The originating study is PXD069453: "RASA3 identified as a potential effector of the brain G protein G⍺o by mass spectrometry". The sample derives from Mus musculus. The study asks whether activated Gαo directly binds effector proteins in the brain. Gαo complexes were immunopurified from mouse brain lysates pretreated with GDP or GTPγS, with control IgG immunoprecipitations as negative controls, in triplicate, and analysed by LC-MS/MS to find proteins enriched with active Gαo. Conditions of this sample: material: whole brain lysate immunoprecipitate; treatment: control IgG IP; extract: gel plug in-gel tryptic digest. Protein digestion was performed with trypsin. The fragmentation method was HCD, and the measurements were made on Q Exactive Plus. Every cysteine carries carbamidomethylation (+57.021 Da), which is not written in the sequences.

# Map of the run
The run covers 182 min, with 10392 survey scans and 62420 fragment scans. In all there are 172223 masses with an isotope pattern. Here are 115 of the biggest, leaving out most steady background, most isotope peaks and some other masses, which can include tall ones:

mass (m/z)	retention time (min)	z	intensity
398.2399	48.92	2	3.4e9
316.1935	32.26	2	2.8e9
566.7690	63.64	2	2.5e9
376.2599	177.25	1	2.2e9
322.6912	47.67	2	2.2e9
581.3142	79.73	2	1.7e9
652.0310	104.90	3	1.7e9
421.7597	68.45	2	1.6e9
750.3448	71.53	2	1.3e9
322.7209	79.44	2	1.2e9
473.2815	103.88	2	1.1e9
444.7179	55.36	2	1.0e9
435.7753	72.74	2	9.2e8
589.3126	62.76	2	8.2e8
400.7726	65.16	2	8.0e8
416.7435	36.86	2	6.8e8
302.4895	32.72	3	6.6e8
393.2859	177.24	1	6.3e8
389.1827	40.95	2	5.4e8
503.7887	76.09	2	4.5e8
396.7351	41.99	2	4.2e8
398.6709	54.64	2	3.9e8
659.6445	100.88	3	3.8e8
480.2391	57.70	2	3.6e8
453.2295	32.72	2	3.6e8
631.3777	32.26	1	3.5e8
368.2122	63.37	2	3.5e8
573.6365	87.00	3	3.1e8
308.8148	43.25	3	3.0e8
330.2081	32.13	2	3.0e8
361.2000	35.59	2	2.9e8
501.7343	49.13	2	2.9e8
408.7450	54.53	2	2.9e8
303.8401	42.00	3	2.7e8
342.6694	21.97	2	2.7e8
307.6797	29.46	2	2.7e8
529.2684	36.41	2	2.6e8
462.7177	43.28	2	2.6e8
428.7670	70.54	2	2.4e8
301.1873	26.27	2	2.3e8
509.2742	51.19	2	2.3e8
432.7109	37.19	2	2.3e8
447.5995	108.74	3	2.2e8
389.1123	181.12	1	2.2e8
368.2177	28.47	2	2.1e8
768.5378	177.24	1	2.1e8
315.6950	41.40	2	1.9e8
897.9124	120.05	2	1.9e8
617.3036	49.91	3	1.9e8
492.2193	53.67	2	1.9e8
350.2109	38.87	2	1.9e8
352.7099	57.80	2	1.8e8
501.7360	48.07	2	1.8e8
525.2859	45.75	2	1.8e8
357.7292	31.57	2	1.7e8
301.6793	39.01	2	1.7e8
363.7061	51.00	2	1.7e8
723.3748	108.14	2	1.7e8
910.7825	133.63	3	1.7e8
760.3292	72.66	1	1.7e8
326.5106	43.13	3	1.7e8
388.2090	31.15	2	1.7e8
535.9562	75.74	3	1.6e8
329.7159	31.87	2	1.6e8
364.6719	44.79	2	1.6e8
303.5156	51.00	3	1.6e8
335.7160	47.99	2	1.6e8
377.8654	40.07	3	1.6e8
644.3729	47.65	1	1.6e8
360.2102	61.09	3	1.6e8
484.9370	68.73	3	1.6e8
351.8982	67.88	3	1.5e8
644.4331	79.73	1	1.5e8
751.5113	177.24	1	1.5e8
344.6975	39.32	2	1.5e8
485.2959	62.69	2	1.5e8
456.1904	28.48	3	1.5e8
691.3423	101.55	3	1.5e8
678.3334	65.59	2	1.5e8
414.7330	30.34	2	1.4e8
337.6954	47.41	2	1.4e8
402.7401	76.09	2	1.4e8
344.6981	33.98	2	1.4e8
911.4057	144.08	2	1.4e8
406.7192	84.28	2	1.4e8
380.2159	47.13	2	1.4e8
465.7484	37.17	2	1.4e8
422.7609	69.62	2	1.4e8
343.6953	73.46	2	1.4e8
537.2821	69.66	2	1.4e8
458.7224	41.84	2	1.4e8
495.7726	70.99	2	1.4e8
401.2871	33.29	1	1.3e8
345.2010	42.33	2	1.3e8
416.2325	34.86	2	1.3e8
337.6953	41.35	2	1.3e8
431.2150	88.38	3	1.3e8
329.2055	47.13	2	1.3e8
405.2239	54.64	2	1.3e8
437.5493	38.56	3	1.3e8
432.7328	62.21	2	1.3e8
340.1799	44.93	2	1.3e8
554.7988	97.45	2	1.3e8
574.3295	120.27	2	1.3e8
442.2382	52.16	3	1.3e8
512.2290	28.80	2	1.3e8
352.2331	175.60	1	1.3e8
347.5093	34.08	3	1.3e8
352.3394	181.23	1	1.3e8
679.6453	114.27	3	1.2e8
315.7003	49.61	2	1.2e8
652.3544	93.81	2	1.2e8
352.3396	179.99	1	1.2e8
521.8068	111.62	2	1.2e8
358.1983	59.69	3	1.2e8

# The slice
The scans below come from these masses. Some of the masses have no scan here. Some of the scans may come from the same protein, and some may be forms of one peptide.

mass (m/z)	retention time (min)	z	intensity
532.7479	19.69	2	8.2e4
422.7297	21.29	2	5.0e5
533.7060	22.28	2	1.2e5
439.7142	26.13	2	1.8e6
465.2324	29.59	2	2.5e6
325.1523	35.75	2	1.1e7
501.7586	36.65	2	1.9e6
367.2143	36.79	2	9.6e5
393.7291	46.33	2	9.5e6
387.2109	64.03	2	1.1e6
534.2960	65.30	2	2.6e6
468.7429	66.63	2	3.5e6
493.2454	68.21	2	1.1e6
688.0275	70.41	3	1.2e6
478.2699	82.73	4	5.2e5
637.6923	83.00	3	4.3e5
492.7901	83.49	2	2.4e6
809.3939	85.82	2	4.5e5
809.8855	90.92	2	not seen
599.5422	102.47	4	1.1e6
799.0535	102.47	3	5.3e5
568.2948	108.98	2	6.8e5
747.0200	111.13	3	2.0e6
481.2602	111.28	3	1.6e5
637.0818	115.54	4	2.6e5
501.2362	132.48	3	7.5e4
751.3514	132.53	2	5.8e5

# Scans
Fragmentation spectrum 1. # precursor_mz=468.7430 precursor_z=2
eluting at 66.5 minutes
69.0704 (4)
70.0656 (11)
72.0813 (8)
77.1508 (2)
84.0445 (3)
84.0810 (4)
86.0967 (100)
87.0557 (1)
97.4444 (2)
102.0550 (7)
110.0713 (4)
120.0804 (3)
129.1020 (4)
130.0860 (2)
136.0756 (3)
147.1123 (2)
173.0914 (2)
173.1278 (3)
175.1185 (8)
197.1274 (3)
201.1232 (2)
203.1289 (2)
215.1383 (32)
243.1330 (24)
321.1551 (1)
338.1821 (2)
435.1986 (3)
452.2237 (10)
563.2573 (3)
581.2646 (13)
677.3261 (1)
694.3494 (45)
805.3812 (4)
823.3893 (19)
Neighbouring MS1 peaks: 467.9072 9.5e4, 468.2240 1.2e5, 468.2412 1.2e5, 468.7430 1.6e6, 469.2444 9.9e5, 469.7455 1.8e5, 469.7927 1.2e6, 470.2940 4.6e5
Sequence: IELENYR, 99%
From: [F-actin]-monooxygenase MICAL3 (Mical3, Q8CJ19)
Peak labels:
ion	m/z
immonium E-H2O	84.0445
immonium L/I	86.0967
immonium N	87.0557
immonium E	102.0550
immonium Y	136.0756
y1	175.1185
a2	215.1383
b2	243.1330
y2-NH3	321.1551
y2	338.1821
y3-NH3	435.1986
y3	452.2237
y4-H2O	563.2573
y4	581.2646
y5-NH3	677.3261
y5	694.3494
y6-H2O	805.3812
y6	823.3893

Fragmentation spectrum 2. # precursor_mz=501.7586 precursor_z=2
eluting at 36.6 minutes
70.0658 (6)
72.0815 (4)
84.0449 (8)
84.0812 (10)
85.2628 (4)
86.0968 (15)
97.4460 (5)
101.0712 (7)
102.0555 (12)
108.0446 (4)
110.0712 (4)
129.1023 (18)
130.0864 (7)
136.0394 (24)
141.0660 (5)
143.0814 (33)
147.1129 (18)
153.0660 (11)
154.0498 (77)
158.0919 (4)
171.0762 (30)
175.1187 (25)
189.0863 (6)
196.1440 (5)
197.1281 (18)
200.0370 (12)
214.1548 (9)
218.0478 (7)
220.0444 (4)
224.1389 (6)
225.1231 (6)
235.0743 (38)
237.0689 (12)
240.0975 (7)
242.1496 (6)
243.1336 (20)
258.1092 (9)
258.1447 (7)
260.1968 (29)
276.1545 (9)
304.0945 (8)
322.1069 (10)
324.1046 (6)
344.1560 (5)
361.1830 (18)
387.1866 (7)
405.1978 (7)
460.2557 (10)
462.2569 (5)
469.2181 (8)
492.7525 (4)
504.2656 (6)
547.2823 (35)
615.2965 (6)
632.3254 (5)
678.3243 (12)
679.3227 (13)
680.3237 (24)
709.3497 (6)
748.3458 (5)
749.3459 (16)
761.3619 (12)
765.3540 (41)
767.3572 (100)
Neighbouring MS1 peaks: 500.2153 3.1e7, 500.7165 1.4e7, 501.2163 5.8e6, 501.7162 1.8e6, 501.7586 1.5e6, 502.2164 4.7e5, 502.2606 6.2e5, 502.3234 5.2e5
Sequence: QLEQVEEK, 99%
From: [F-actin]-monooxygenase MICAL3 (Mical3, Q8CJ19)
Peak labels:
ion	m/z
immonium V	72.0815
immonium E-H2O	84.0449
immonium K-NH3	84.0812
immonium L/I	86.0968
a1	101.0712
immonium E	102.0555
y1-H2O	129.1023
y1-NH3	130.0864
y1	147.1129
a2	214.1548
b2-H2O	224.1389
b2-NH3	225.1231
b2	242.1496
y2-H2O	258.1447
y2	276.1545
y3-H2O	387.1866
y3	405.1978
precursor-H2O++	492.7525
y4	504.2656
y5-NH3	615.2965
y5	632.3254
b6-H2O	709.3497
y6	761.3619

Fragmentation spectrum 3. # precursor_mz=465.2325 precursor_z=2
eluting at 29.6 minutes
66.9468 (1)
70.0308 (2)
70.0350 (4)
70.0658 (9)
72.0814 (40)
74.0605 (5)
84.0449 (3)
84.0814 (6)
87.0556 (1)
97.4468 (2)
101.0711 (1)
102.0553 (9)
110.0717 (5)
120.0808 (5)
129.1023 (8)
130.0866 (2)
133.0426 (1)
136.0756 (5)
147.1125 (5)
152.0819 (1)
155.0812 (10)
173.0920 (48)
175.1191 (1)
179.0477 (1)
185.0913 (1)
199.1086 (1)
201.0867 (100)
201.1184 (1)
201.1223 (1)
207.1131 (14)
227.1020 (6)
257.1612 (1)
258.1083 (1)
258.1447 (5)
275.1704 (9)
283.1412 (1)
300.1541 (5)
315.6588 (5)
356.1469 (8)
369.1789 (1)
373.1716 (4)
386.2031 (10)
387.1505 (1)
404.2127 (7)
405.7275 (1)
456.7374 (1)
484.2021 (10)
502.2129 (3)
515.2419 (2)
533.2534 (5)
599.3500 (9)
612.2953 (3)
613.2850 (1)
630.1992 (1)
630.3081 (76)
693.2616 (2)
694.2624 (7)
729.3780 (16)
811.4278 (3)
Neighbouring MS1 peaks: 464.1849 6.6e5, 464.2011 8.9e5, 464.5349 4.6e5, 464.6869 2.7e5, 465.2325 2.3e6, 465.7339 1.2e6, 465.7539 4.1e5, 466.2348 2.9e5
Sequence: AEVPEEQK, 99%
From: [F-actin]-monooxygenase MICAL3 (Mical3, Q8CJ19)
Peak labels:
ion	m/z
immonium P	70.0658
immonium V	72.0814
immonium E-H2O	84.0449
immonium K-NH3	84.0814
immonium Q	101.0711
immonium E	102.0553
y1-H2O	129.1023
y1-NH3	130.0866
y1	147.1125
a2	173.0920
internal-PE-CO	199.1086
b2	201.0867
internal-PE	227.1020
y2-H2O	257.1612
internal-EQ	258.1083
y2-NH3	258.1447
y2	275.1704
b3	300.1541
y5++	315.6588
internal-PEE	356.1469
y3-H2O	386.2031
internal-EEQ	387.1505
y3	404.2127
internal-PEEQ	484.2021
y4-H2O	515.2419
y4	533.2534
y5-H2O	612.2953
y5-NH3	613.2850
y5	630.3081
y6	729.3780

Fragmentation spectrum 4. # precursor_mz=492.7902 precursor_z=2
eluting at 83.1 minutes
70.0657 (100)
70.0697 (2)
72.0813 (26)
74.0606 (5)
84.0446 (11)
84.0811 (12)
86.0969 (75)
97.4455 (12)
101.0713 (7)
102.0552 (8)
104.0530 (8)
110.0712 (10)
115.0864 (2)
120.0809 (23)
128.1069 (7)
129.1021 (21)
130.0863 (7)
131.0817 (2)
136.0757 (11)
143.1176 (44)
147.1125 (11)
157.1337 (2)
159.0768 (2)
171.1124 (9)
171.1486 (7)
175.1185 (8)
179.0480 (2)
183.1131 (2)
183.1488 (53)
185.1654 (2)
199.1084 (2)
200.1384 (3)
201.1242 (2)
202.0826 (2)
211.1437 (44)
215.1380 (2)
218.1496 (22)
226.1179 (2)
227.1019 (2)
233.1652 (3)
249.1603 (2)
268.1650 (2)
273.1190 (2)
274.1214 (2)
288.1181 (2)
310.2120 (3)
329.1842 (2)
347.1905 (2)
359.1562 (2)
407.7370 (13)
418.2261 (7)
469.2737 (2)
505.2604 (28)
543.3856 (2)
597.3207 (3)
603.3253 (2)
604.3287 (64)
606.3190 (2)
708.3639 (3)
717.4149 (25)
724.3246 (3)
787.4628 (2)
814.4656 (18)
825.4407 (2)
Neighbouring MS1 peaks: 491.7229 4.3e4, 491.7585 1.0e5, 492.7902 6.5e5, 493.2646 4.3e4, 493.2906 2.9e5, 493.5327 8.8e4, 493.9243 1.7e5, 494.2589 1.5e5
Sequence: GLPLVSAEAK, 99%
From: [F-actin]-monooxygenase MICAL3 (Mical3, Q8CJ19)
Peak labels:
ion	m/z
immonium P	70.0657
immonium V	72.0813
immonium E-H2O	84.0446
immonium K-NH3	84.0811
immonium L/I	86.0969
immonium E	102.0552
y1-H2O	129.1021
y1-NH3	130.0863
internal-SA-CO	131.0817
a2	143.1176
y1	147.1125
internal-SA	159.0768
b2	171.1124
internal-LP-CO	183.1488
y2-H2O	200.1384
y2-NH3	201.1242
internal-LP	211.1437
y2	218.1496
b3	268.1650
internal-SAE	288.1181
internal-PLV	310.2120
y3-H2O	329.1842
y3	347.1905
internal-SAEA	359.1562
y8++	407.7370
y4	418.2261
y5	505.2604
internal-PLVSAE	597.3207
y6	604.3287
y7	717.4149
y8	814.4656

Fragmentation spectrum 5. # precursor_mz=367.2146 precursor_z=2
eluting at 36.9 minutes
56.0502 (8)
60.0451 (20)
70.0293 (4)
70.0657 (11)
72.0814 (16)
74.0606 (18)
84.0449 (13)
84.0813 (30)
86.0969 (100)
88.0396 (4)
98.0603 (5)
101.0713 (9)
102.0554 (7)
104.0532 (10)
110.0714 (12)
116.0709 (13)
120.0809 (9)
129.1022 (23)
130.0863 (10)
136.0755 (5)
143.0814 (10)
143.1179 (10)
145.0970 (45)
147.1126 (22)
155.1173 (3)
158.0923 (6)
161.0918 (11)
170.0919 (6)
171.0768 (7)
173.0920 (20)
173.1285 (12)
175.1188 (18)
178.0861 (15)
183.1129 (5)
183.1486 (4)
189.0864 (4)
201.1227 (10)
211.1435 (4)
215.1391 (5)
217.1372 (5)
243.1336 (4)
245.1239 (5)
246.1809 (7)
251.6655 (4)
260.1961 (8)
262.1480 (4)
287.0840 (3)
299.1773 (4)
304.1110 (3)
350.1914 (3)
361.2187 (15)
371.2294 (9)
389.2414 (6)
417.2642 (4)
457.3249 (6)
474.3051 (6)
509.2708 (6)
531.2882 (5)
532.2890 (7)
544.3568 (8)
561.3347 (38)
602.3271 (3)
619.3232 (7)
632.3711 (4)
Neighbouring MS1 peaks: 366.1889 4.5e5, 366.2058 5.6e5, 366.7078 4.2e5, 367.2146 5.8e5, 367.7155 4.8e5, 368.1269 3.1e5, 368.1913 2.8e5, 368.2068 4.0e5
Sequence: TASLVSR, 99%
From: Isoform 2 of Serine/threonine-protein kinase TAO2 (Taok2, Q6ZQ29-2) (or a close relative)
Peak labels:
ion	m/z
immonium S	60.0451
immonium V	72.0814
a1	74.0606
immonium L/I	86.0969
a2	145.0970
y1-NH3	158.0923
b2	173.0920
internal-SL-CO	173.1285
y1	175.1188
internal-SL-H2O	183.1129
internal-SL	201.1227
y2-NH3	245.1239
y2	262.1480
y3	361.2187
internal-ASLV	371.2294
y4	474.3051
y5	561.3347
y6	632.3711

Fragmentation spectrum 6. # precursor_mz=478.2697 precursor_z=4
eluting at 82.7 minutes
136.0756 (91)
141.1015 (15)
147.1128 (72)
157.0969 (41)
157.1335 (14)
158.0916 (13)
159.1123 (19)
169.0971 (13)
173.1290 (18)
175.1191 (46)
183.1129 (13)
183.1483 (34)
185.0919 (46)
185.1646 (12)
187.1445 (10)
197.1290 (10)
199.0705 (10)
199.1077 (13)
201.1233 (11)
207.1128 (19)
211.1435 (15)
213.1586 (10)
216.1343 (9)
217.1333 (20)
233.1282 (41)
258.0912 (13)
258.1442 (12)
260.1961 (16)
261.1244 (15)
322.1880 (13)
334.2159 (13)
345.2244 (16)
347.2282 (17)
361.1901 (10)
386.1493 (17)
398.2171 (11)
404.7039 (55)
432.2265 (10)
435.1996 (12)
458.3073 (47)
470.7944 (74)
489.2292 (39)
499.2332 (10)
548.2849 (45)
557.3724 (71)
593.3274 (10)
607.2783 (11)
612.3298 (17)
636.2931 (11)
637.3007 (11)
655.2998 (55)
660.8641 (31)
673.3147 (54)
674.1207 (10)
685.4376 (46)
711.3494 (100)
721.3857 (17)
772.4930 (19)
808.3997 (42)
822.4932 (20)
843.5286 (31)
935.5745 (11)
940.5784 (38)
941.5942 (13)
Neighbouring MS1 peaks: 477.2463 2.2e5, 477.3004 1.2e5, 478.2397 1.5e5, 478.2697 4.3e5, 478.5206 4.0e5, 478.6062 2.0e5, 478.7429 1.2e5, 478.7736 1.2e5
Sequence: SKGSEPSLPSPASKPISLK, 99%
From: [F-actin]-monooxygenase MICAL3 (Mical3, Q8CJ19)
Peak labels:
ion	m/z
y1	147.1128
b2-NH3	199.1077
b2	216.1343
y2	260.1961
y3	347.2282
y9++	470.7944
b5	489.2292
b7-H2O	655.2998
b7	673.3147
y7	772.4930
y8	843.5286
y9	940.5784

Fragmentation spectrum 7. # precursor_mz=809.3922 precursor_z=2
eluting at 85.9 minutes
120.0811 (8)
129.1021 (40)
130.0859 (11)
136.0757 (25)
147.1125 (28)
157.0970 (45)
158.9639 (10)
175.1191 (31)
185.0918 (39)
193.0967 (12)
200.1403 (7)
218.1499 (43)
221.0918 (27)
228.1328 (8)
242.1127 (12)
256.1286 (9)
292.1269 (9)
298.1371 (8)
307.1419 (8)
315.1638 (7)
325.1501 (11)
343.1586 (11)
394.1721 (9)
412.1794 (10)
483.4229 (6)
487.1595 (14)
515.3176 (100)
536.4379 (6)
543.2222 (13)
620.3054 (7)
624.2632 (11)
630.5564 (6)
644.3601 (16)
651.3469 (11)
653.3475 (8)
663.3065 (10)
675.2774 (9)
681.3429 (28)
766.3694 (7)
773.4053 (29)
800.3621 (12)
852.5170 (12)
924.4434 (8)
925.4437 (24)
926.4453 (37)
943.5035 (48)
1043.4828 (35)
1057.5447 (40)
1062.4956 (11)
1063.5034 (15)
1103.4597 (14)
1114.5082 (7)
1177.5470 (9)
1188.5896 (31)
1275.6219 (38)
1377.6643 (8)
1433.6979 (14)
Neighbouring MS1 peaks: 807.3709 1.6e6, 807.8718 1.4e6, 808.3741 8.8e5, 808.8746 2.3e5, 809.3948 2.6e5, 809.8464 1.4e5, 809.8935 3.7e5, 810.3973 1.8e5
Sequence: SPGTSMNGLEEPSIAK, 99%
From: [F-actin]-monooxygenase MICAL3 (Mical3, Q8CJ19)
Peak labels:
ion	m/z
y1-H2O	129.1021
y1-NH3	130.0859
y1	147.1125
a2	157.0970
b2	185.0918
y2-H2O	200.1403
y2	218.1499
b3	242.1127
internal-PGT	256.1286
a4	315.1638
b4-H2O	325.1501
b4	343.1586
b5-H2O	412.1794
y5	515.3176
b6-H2O	543.2222
y6	644.3601
b7	675.2774
y7	773.4053
y9	943.5035
y10	1057.5447
b11	1103.4597
y11	1188.5896
y12	1275.6219
y14	1433.6979

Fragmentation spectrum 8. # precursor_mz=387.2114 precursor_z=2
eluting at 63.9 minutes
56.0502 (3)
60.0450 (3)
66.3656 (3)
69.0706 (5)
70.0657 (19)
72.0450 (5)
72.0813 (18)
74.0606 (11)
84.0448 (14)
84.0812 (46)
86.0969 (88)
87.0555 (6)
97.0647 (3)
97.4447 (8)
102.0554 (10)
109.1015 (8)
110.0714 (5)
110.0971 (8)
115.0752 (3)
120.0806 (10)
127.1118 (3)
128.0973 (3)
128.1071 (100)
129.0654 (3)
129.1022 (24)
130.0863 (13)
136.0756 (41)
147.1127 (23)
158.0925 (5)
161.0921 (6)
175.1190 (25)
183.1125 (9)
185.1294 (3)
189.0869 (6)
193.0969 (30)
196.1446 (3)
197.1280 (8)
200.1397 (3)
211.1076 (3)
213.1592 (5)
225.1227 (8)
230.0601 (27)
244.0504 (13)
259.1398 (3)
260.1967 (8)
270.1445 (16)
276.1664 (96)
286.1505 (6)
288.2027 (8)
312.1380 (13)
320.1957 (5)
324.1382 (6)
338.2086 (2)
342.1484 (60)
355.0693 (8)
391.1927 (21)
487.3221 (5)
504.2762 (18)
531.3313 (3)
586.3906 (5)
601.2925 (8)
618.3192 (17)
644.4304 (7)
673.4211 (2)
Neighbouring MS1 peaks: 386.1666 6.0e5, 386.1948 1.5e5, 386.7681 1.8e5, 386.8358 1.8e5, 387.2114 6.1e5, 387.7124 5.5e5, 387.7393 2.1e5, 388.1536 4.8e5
Sequence: APTISER, 75%
From: Serine/threonine-protein kinase OSR1 (Oxsr1, Q6P9R2), if the peptide is right
Peak labels:
ion	m/z
immonium S	60.0450
immonium P	70.0657
immonium T	74.0606
immonium E-H2O	84.0448
immonium L/I	86.0969
immonium E	102.0554
y1-NH3	158.0925
y1	175.1190
b3	270.1445
y2-H2O	286.1505
y3	391.1927
y4	504.2762

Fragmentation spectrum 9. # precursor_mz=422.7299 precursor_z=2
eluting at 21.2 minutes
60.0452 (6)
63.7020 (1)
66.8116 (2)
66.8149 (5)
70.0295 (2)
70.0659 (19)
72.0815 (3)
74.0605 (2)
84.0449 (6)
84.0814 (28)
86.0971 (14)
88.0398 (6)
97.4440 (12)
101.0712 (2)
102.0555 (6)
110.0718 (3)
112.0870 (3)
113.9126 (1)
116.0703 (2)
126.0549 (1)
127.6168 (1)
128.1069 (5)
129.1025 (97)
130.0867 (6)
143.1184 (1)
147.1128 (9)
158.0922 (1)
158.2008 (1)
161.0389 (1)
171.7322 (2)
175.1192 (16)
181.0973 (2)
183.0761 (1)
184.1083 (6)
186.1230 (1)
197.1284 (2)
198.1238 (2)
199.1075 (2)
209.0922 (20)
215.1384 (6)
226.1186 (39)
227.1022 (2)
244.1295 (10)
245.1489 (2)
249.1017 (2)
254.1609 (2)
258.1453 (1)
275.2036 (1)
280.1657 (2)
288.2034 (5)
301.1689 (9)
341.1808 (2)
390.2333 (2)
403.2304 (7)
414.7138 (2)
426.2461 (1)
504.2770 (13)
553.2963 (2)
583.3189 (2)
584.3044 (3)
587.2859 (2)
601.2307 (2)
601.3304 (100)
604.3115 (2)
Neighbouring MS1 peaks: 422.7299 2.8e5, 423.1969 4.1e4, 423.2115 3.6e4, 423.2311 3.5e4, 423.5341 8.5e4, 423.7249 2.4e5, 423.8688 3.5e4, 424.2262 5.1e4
Sequence: DKPTVER, 85%
From: Cytohesin-1 (Cyth1, Q9QX11)
Peak labels:
ion	m/z
immonium P	70.0659
immonium V	72.0815
immonium T	74.0605
immonium E-H2O	84.0449
immonium K-NH3	84.0814
a1	88.0398
immonium E	102.0555
immonium R-NH3	112.0870
y1-NH3	158.0922
y1	175.1192
internal-PT-H2O	181.0973
internal-PT	199.1075
b2-H2O	226.1186
b2-NH3	227.1022
b2	244.1295
y5++	301.1689
b3	341.1808
y3	403.2304
y4	504.2770
y5-H2O	583.3189
y5-NH3	584.3044
y5	601.3304

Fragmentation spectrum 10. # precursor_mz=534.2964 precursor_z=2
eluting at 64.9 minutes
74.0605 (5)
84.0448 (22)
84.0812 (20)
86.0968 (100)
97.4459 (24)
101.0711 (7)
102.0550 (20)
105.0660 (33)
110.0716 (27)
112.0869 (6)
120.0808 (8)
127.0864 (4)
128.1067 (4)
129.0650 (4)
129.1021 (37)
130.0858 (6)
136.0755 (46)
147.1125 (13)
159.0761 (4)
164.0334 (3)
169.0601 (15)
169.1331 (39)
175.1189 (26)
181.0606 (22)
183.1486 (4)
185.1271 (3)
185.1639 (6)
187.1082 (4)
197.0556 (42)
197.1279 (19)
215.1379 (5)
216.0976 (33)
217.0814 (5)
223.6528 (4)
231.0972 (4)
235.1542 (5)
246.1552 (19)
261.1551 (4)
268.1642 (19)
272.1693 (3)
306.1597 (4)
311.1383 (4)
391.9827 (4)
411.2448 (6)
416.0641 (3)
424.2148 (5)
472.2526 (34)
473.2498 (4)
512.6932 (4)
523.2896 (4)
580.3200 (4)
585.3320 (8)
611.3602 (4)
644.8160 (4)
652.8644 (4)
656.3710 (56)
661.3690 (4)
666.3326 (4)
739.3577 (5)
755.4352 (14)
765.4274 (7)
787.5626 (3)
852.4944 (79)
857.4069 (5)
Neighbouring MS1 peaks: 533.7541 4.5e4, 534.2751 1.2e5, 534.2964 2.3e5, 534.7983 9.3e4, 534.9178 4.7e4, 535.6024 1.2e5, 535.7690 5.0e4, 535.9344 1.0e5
Sequence: SQPVALPEAR, 99%
From: [F-actin]-monooxygenase MICAL3 (Mical3, Q8CJ19)
Peak labels:
ion	m/z
immonium E-H2O	84.0448
immonium L/I	86.0968
immonium Q	101.0711
immonium E	102.0550
immonium R-NH3	112.0869
y1	175.1189
b2	216.0976
y2	246.1552
internal-PVA	268.1642
y4	472.2526
y5	585.3320
y6	656.3710
y7	755.4352
y8	852.4944

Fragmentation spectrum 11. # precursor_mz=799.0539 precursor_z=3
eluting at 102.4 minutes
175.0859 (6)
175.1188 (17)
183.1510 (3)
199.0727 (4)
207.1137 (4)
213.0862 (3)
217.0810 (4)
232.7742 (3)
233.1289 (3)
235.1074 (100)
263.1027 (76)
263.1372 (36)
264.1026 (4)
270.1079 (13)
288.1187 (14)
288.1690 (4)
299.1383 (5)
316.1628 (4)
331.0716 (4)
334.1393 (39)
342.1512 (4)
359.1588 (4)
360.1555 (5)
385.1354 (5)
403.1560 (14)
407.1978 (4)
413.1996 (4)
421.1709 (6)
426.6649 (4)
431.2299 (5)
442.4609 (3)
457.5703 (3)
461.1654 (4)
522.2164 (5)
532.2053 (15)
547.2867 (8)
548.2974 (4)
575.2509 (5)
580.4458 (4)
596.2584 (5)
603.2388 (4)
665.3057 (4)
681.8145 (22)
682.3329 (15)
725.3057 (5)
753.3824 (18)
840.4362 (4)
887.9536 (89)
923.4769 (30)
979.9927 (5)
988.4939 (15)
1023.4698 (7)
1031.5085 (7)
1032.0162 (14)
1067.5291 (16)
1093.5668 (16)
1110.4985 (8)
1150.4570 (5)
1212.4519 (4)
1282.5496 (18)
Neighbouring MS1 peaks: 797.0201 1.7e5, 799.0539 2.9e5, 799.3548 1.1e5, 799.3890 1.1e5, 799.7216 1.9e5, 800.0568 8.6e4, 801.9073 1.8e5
Sequence: DFASEAPTAPLSDACPLSPHRR, 90%
From: Myosin phosphatase Rho-interacting protein (Mprip, P97434)
Peak labels:
ion	m/z
y1	175.1188
internal-SE-H2O	199.0727
internal-SE	217.0810
a2	235.1074
b2	263.1027
internal-ASE-H2O	270.1079
internal-ASE	288.1187
b3	334.1393
internal-ASEA	359.1588
b4-H2O	403.1560
internal-PLSD	413.1996
b4	421.1709
b5-H2O	532.2053
y9++	547.2867
b6-H2O	603.2388
y13++	753.3824
y16++	887.9536
y17++	923.4769
y19++	1031.5085
y19++ isotope	1032.0162
y9	1093.5668

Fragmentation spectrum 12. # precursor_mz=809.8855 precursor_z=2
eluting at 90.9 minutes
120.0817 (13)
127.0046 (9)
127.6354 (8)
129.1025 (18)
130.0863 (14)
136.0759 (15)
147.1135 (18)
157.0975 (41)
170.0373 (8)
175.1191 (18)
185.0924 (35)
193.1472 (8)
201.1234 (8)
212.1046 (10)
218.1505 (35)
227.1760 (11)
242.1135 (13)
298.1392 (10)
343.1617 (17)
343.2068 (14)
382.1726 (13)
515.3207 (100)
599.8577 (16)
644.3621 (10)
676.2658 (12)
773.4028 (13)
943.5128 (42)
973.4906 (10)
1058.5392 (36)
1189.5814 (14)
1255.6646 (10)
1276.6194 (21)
Relative to scan 7, this peptide measures about 0.99 Da heavier. Shared peaks include scan 7's b3, b4, y1, y2, y5, y6, y7 and y9. Moved by the same mass: scan 7's b7 to 676.2658, y10 to 1058.5392, y11 to 1189.5814, y12 to 1276.6194.
Sequence: SPGTSMN[Deamidated]GLEEPSIAK, 99%
From: [F-actin]-monooxygenase MICAL3 (Mical3, Q8CJ19)
Peak labels:
ion	m/z
y1-H2O	129.1025
y1-NH3	130.0863
y1	147.1135
a2	157.0975
b2	185.0924
y2-NH3	201.1234
y2	218.1505
b3	242.1135
b4	343.1617
y5	515.3207
y6	644.3621
b7	676.2658
y7	773.4028
y9	943.5128
y10	1058.5392
y11	1189.5814
y12	1276.6194

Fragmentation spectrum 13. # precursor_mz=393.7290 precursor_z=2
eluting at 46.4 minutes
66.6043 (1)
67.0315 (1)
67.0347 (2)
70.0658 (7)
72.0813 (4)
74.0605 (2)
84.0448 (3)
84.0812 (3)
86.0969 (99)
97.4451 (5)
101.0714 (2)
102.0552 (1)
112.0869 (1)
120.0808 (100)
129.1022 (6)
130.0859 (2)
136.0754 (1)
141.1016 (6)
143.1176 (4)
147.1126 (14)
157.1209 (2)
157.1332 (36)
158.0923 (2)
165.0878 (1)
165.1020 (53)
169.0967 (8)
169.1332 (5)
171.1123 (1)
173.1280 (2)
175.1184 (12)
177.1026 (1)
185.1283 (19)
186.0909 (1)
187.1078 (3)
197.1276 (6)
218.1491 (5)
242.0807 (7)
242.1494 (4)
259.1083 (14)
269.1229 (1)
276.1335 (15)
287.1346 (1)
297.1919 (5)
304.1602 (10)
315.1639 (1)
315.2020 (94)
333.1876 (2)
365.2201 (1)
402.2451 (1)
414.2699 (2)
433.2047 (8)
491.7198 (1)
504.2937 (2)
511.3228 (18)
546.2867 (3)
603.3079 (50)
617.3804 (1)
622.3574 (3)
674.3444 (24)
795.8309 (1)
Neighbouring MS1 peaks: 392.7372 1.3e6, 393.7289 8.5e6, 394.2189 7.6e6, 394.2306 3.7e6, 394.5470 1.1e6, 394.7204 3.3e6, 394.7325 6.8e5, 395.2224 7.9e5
Sequence: FQPVPAK, 99%
From: [F-actin]-monooxygenase MICAL3 (Mical3, Q8CJ19)
Peak labels:
ion	m/z
immonium P	70.0658
immonium V	72.0813
immonium Q-NH3	84.0448
immonium K-NH3	84.0812
immonium Q	101.0714
immonium F	120.0808
y1-H2O	129.1022
y1-NH3	130.0859
internal-PA-CO	141.1016
y1	147.1126
internal-PA	169.0967
internal-PV-CO	169.1332
internal-PV	197.1276
y2	218.1491
b2-NH3	259.1083
b2	276.1335
y3-H2O	297.1919
y3	315.2020
internal-PVPA	365.2201
y4	414.2699
y5	511.3228
y6-NH3	622.3574

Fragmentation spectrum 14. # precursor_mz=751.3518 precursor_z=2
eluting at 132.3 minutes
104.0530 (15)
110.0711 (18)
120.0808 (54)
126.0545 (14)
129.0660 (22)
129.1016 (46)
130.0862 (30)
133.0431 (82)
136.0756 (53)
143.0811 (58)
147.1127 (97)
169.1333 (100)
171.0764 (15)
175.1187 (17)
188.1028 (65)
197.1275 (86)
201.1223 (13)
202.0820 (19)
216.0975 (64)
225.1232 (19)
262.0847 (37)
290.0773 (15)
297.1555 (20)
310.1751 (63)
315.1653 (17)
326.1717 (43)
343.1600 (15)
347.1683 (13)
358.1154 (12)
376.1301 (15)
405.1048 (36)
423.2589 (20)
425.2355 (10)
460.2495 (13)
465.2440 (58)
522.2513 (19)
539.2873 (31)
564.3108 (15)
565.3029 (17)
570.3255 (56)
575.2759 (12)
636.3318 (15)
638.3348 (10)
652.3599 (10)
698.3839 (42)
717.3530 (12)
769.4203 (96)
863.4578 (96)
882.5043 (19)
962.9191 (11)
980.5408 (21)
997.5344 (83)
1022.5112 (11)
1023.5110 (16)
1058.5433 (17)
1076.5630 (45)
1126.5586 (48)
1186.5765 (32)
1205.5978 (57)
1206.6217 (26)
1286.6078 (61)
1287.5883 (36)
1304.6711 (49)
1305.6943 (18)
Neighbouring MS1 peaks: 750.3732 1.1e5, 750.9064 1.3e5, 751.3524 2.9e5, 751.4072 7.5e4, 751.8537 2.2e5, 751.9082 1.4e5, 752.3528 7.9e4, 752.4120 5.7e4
Sequence: NTCEDIAQFLYK, 99%
From: Cytohesin-1 (Cyth1, Q9QX11)
Peak labels:
ion	m/z
immonium F	120.0808
y1-H2O	129.1016
y1-NH3	130.0862
immonium C(cam)	133.0431
immonium Y	136.0756
y1	147.1127
a2	188.1028
b2	216.0975
y2	310.1751
internal-AQF	347.1683
b3-H2O	358.1154
b3	376.1301
internal-CED	405.1048
y3	423.2589
y4	570.3255
y5	698.3839
y6	769.4203
y7	882.5043
y8	997.5344
y9	1126.5586
y10	1286.6078

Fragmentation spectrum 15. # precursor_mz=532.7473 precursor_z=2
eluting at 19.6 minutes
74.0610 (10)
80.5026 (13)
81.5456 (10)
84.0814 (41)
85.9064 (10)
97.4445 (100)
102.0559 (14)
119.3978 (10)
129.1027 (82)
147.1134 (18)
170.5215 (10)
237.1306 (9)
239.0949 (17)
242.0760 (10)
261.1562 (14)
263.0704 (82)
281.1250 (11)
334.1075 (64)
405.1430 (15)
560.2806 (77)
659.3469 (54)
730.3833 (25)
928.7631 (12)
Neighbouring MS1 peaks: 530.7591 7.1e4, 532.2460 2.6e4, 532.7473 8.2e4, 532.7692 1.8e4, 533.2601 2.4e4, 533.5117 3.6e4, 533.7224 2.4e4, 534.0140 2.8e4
Sequence: M[Oxidation]DAAVGNQNK with an M+1 precursor, 99%
From: [F-actin]-monooxygenase MICAL3 (Mical3, Q8CJ19)
Peak labels:
ion	m/z
immonium K-NH3	84.0814
y1-H2O	129.1027
y1	147.1134
y2	261.1562
b2	263.0704
b3	334.1075
b4	405.1430
y5	560.2806
y6	659.3469
y7	730.3833

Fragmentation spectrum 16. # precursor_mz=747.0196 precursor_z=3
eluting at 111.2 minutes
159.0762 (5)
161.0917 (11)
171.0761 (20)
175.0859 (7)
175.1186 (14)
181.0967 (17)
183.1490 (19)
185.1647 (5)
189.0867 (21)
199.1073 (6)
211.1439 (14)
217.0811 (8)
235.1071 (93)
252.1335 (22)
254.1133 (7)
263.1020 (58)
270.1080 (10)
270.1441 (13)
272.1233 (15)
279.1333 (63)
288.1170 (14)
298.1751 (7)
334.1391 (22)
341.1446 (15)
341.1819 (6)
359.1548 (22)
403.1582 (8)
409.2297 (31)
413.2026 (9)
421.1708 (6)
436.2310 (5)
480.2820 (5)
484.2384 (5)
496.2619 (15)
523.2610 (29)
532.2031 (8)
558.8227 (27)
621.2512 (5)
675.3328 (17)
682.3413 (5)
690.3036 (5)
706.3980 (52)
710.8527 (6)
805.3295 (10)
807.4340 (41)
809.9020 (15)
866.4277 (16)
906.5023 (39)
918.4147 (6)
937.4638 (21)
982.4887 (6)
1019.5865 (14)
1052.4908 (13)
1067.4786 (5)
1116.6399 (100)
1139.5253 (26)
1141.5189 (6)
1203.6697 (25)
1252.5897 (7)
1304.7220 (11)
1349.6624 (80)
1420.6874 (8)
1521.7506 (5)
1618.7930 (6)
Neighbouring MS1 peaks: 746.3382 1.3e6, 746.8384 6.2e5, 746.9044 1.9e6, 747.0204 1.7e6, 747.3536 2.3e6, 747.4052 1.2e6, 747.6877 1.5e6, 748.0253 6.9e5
Against scan 11, the neutral mass is about 156.10 Da lighter. Shared peaks include that scan's b2, b3, b4 and y1. Moved by the same mass, divided by the ion's charge: scan 11's y9 to 937.4638 (y8 here), y13++ to 675.3328 (y12++ here), y16++ to 809.9020 (y15++ here).
Sequence: DFASEAPTAPLSDACPLSPHR, 99%
From: Myosin phosphatase Rho-interacting protein (Mprip, P97434)
Peak labels:
ion	m/z
internal-AS	159.0762
y1	175.1186
internal-PT-H2O	181.0967
internal-PL-CO	183.1490
internal-SE-CO	189.0867
internal-PT	199.1073
internal-PL	211.1439
internal-SE	217.0811
a2	235.1071
internal-APT-H2O	252.1335
b2	263.1020
internal-ASE-H2O	270.1080
internal-APT	270.1441
internal-ASE	288.1170
internal-PLS	298.1751
b3	334.1391
internal-APTA	341.1819
internal-ASEA	359.1548
b4-H2O	403.1582
y3	409.2297
internal-PLSD	413.2026
b4	421.1708
internal-PTAPL	480.2820
internal-PLSDA	484.2384
y4	496.2619
b5-H2O	532.2031
b6	621.2512
y12++	675.3328
y6	706.3980
y13++	710.8527
y15++	809.9020
y7	866.4277
y8	937.4638
y9	1052.4908
y10	1139.5253
y12	1349.6624
y13	1420.6874
y14	1521.7506
y15	1618.7930

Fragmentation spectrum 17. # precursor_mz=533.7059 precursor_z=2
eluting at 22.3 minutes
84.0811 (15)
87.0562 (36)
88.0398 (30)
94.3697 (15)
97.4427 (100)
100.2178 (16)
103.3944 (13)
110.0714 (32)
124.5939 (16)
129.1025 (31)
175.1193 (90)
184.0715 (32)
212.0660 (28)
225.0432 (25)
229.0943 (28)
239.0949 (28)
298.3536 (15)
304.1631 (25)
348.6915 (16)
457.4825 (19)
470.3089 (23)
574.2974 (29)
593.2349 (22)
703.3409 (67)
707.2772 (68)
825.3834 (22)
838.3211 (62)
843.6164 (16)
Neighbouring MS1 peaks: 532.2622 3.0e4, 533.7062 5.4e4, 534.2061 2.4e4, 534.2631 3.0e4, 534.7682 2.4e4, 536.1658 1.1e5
Sequence: NNMNCEER, 99%
From: Protein Njmu-R1 (Q9CYI0)
Peak labels:
ion	m/z
a1	87.0562
y1	175.1193
b2-NH3	212.0660
b2	229.0943
y2	304.1631
y4	593.2349
y5	707.2772
y6	838.3211

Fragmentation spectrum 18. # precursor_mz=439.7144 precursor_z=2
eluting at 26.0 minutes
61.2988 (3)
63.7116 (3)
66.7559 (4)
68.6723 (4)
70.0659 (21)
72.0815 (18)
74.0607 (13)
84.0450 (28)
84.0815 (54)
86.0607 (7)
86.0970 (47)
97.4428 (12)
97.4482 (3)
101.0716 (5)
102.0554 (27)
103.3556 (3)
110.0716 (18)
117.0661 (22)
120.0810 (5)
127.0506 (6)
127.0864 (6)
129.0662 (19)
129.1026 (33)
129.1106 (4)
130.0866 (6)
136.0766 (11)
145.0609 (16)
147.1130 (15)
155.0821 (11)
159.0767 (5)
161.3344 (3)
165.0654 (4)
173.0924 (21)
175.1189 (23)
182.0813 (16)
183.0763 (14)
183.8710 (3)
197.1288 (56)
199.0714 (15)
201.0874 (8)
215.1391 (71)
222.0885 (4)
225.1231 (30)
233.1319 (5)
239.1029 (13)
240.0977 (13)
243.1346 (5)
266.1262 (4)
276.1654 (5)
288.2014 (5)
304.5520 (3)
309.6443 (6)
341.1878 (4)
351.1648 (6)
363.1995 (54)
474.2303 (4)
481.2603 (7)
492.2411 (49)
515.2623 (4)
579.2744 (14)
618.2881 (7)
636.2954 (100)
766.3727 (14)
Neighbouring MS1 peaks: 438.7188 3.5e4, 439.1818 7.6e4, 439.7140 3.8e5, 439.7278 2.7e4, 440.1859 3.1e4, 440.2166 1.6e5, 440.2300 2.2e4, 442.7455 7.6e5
Sequence: ELGSESTR, 99%
From: [F-actin]-monooxygenase MICAL3 (Mical3, Q8CJ19)
Peak labels:
ion	m/z
immonium T	74.0607
immonium E-H2O	84.0450
immonium L/I	86.0970
a1	102.0554
internal-GS-CO	117.0661
internal-GS-H2O	127.0506
internal-GS	145.0609
y1	175.1189
a2	215.1391
b2-H2O	225.1231
b2	243.1346
y2	276.1654
y6-H2O++	309.6443
y3	363.1995
y4-H2O	474.2303
y4	492.2411
y5	579.2744
y6-H2O	618.2881
y6	636.2954

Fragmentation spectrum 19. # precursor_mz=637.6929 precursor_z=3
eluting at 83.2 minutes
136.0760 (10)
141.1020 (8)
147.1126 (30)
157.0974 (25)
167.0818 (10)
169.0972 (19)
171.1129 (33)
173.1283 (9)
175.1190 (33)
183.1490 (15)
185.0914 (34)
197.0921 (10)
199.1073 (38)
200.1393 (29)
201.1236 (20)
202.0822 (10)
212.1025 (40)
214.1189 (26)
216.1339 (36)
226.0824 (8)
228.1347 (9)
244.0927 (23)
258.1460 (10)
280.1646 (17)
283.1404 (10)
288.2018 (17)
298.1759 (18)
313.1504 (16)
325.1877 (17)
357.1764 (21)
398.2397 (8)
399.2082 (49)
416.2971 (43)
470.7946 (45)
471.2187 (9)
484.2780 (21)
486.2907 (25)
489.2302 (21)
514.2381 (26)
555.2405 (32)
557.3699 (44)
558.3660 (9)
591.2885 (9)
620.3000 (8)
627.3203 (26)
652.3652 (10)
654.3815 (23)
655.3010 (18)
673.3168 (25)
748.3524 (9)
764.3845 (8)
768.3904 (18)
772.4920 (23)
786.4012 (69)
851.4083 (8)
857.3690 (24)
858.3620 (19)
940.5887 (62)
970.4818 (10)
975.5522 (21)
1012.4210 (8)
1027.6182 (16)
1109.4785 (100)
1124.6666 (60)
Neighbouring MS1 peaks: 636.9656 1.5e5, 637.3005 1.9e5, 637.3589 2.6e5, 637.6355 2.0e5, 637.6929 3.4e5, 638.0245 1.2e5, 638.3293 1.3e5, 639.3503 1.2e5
Sequence: SKGSEPSLPSPASKPISLK with an M+1 precursor, 99%
From: [F-actin]-monooxygenase MICAL3 (Mical3, Q8CJ19)
Peak labels:
ion	m/z
y1	147.1126
b2-NH3	199.1073
b2	216.1339
internal-PSL-H2O	280.1646
internal-PSL	298.1759
y9++	470.7946
b5-H2O	471.2187
b5	489.2302
y5	557.3699
y13-NH3++	654.3815
b7-H2O	655.3010
b7	673.3168
b8-H2O	768.3904
y7	772.4920
b8	786.4012
y9	940.5887
b10	970.4818
y10	1027.6182
y11	1124.6666

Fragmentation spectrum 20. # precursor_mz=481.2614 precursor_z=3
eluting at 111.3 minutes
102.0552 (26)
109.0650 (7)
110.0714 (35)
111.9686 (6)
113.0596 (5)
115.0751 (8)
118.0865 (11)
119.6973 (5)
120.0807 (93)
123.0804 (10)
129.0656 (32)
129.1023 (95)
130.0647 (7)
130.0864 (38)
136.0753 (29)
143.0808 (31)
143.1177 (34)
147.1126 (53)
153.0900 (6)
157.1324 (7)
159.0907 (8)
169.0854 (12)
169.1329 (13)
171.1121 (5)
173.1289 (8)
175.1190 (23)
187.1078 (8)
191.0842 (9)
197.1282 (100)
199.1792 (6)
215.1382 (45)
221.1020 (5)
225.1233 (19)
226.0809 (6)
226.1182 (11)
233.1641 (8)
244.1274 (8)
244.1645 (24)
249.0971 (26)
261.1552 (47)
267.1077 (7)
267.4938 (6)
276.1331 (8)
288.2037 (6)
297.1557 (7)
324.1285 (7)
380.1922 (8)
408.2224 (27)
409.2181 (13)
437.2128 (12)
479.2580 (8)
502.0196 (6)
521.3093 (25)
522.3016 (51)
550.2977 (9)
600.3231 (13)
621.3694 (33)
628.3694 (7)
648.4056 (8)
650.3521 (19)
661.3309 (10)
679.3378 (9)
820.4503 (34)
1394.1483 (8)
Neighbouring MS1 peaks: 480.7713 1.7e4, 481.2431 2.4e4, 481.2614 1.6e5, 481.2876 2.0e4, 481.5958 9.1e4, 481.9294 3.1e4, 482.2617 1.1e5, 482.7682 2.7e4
Sequence: EIIEHGIELFNK, 99%
From: Brefeldin A-inhibited guanine nucleotide-exchange protein 2 (Arfgef2, A2A5R2)
Peak labels:
ion	m/z
a1	102.0552
immonium H	110.0714
immonium F	120.0807
y1-H2O	129.1023
y1-NH3	130.0864
internal-GI-CO	143.1177
y1	147.1126
internal-GI	171.1121
a2	215.1382
b2-H2O	225.1233
y2-NH3	244.1274
internal-EH-H2O	249.0971
y2	261.1552
internal-EH	267.1077
internal-EHG	324.1285
internal-IEH	380.1922
y3	408.2224
internal-IEHG	437.2128
y8++	479.2580
y4	521.3093
y10++	600.3231
y5	650.3521
b6-H2O	661.3309
b6	679.3378
y7	820.4503

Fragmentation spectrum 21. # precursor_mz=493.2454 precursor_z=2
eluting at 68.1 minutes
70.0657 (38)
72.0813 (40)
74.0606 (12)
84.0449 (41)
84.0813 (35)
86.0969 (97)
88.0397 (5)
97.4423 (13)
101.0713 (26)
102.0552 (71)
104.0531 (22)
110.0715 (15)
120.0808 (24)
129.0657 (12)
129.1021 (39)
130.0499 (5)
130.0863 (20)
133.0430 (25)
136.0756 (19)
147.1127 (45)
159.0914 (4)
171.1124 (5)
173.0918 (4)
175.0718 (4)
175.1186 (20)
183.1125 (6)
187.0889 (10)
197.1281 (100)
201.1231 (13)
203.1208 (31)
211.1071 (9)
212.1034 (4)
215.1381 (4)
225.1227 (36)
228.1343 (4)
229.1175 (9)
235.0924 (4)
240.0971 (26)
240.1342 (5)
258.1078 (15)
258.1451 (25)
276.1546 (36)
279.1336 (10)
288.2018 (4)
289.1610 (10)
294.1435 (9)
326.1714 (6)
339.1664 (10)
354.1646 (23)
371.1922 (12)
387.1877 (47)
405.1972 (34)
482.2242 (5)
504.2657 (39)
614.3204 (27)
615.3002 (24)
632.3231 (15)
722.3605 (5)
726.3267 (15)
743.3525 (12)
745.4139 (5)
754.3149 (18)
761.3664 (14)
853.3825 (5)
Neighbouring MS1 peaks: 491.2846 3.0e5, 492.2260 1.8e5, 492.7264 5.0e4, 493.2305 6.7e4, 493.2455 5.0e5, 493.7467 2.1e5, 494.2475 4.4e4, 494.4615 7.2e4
Relative to scan 2, the neutral mass is about 17.03 Da lighter. Shared peaks include that scan's y1, y2, y3, y4, y5 and y6. Moved by the same mass: scan 2's b2 to 225.1227.
Sequence: [Gln->pyro-Glu]-QLEQVEEK, 99%
From: [F-actin]-monooxygenase MICAL3 (Mical3, Q8CJ19)
Peak labels:
ion	m/z
immonium V	72.0813
a1	84.0449
immonium K-NH3	84.0813
immonium L/I	86.0969
immonium Q	101.0713
immonium E	102.0552
y1-H2O	129.1021
y1-NH3	130.0863
y1	147.1127
a2	197.1281
internal-VE-CO	201.1231
internal-VE-H2O	211.1071
b2	225.1227
internal-QV	228.1343
internal-VE	229.1175
internal-EQ-H2O	240.0971
internal-EQ	258.1078
y2-H2O	258.1451
y2	276.1546
a3	326.1714
b3	354.1646
internal-LEQ	371.1922
y3-H2O	387.1877
y3	405.1972
b4	482.2242
y4	504.2657
y5-NH3	615.3002
y5	632.3231
y6-H2O	743.3525
y6	761.3664

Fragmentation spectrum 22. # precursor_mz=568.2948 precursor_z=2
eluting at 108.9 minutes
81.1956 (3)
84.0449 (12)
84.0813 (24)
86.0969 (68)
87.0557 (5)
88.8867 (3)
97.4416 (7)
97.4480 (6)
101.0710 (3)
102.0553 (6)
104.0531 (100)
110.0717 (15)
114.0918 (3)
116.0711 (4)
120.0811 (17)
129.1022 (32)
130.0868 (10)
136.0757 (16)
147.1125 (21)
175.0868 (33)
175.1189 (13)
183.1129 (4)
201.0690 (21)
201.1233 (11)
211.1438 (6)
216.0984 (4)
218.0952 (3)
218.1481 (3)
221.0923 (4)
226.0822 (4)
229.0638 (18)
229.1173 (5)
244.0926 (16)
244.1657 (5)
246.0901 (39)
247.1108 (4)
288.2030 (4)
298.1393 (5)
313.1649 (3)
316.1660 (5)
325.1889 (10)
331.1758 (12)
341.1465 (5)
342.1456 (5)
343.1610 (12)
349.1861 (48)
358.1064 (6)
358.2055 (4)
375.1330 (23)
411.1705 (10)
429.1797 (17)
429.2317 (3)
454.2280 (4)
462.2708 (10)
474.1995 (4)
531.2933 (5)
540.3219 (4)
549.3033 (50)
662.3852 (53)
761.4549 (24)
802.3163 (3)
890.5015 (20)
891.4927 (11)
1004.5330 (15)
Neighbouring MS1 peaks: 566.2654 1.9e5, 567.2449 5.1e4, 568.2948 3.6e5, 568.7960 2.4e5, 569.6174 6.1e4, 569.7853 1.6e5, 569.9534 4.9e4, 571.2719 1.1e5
Sequence: MNTVLDSSLR, 85%
From: Uncharacterized protein (Gm19654, Q8BQ58)
Peak labels:
ion	m/z
immonium L/I	86.0969
immonium N	87.0557
immonium M	104.0531
y1	175.1189
a2	218.0952
b2-NH3	229.0638
b2	246.0901
y2	288.2030
y3-NH3	358.2055
b4-NH3	429.1797
internal-TVLD	429.2317
y4	462.2708
y8	890.5015
y9	1004.5330

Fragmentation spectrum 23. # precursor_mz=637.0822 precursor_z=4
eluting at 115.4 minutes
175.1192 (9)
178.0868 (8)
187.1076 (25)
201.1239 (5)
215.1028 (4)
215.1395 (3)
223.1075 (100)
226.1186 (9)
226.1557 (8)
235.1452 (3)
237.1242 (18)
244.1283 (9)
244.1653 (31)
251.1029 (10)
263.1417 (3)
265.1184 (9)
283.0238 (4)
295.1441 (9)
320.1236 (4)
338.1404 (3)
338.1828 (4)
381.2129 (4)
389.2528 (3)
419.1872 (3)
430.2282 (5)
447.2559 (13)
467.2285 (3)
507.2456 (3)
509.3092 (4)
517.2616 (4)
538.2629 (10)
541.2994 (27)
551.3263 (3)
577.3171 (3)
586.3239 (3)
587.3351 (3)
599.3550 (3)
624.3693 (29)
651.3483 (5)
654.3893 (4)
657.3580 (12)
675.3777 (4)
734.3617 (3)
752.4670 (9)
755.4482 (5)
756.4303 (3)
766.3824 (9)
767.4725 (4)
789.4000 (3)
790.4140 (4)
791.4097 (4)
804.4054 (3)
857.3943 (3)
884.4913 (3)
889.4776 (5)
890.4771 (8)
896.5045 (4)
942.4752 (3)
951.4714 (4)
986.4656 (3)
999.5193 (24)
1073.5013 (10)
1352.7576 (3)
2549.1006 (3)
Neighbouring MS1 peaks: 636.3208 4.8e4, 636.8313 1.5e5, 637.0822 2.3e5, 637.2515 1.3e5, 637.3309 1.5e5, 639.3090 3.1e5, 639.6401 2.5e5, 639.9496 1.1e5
Sequence: SYSVDKSPQDEGLCLLKPPSVPK with an M+1 precursor, 90%
From: [F-actin]-monooxygenase MICAL3 (Mical3, Q8CJ19)
Peak labels:
ion	m/z
a2	223.1075
y2-H2O	226.1557
y2	244.1653
b2	251.1029
b3-H2O	320.1236
internal-PPSV	381.2129
b4-H2O	419.1872
internal-SVDK	430.2282
y5-H2O	509.3092
y6	624.3693
y7	752.4670
y16++	889.4776

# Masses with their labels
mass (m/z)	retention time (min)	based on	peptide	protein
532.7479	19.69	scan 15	M[Oxidation]DAAVGNQNK with an M+1 precursor	Mical3
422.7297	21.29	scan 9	DKPTVER	Cyth1
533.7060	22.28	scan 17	NNMNCEER	Protein Njmu-R1 (Q9CYI0)
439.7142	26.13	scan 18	ELGSESTR	Mical3
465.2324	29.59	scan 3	AEVPEEQK	Mical3
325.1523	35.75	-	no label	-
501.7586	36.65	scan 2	QLEQVEEK	Mical3
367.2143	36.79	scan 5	TASLVSR	Taok2 (or a close relative)
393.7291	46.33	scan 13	FQPVPAK	Mical3
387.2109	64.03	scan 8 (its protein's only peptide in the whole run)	APTISER (uncertain)	Oxsr1, if the peptide is right (rests on one peptide)
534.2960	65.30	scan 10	SQPVALPEAR	Mical3
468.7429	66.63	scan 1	IELENYR	Mical3
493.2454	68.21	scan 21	[Gln->pyro-Glu]-QLEQVEEK	Mical3
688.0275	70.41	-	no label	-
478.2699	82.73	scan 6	SKGSEPSLPSPASKPISLK	Mical3
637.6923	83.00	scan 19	SKGSEPSLPSPASKPISLK with an M+1 precursor	Mical3
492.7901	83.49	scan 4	GLPLVSAEAK	Mical3
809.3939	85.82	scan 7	SPGTSMNGLEEPSIAK	Mical3
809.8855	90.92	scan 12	SPGTSMN[Deamidated]GLEEPSIAK	Mical3
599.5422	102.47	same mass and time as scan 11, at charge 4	DFASEAPTAPLSDACPLSPHRR	Mprip
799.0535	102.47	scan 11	DFASEAPTAPLSDACPLSPHRR	Mprip
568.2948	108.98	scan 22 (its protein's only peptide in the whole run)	MNTVLDSSLR	Uncharacterized protein (Q8BQ58) (rests on one peptide)
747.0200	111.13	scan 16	DFASEAPTAPLSDACPLSPHR	Mprip
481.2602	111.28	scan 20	EIIEHGIELFNK	Arfgef2
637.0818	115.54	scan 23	SYSVDKSPQDEGLCLLKPPSVPK with an M+1 precursor	Mical3
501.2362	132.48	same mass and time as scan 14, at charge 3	NTCEDIAQFLYK	Cyth1
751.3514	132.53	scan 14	NTCEDIAQFLYK	Cyth1

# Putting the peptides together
- Scans 1, 2, 3, 4, 6, 7, 10, 12, 13, 15, 18, 19, 21 and 23: 11 peptides of [F-actin]-monooxygenase MICAL3 (Mical3, Q8CJ19). These scans cover residues 712-721, 867-882, 891-897, 1205-1212, 1220-1229, 1280-1286, 1344-1385, 1577-1586, 1635-1642 and 1848-1855 of its 1993 residues.
- Scans 9 and 14: 2 peptides of Cytohesin-1 (Cyth1, Q9QX11). These scans cover residues 92-103 and 207-213 of its 398 residues.
- Scans 11 and 16: 2 peptides of Myosin phosphatase Rho-interacting protein (Mprip, P97434). These scans cover residues 347-368 of its 1024 residues.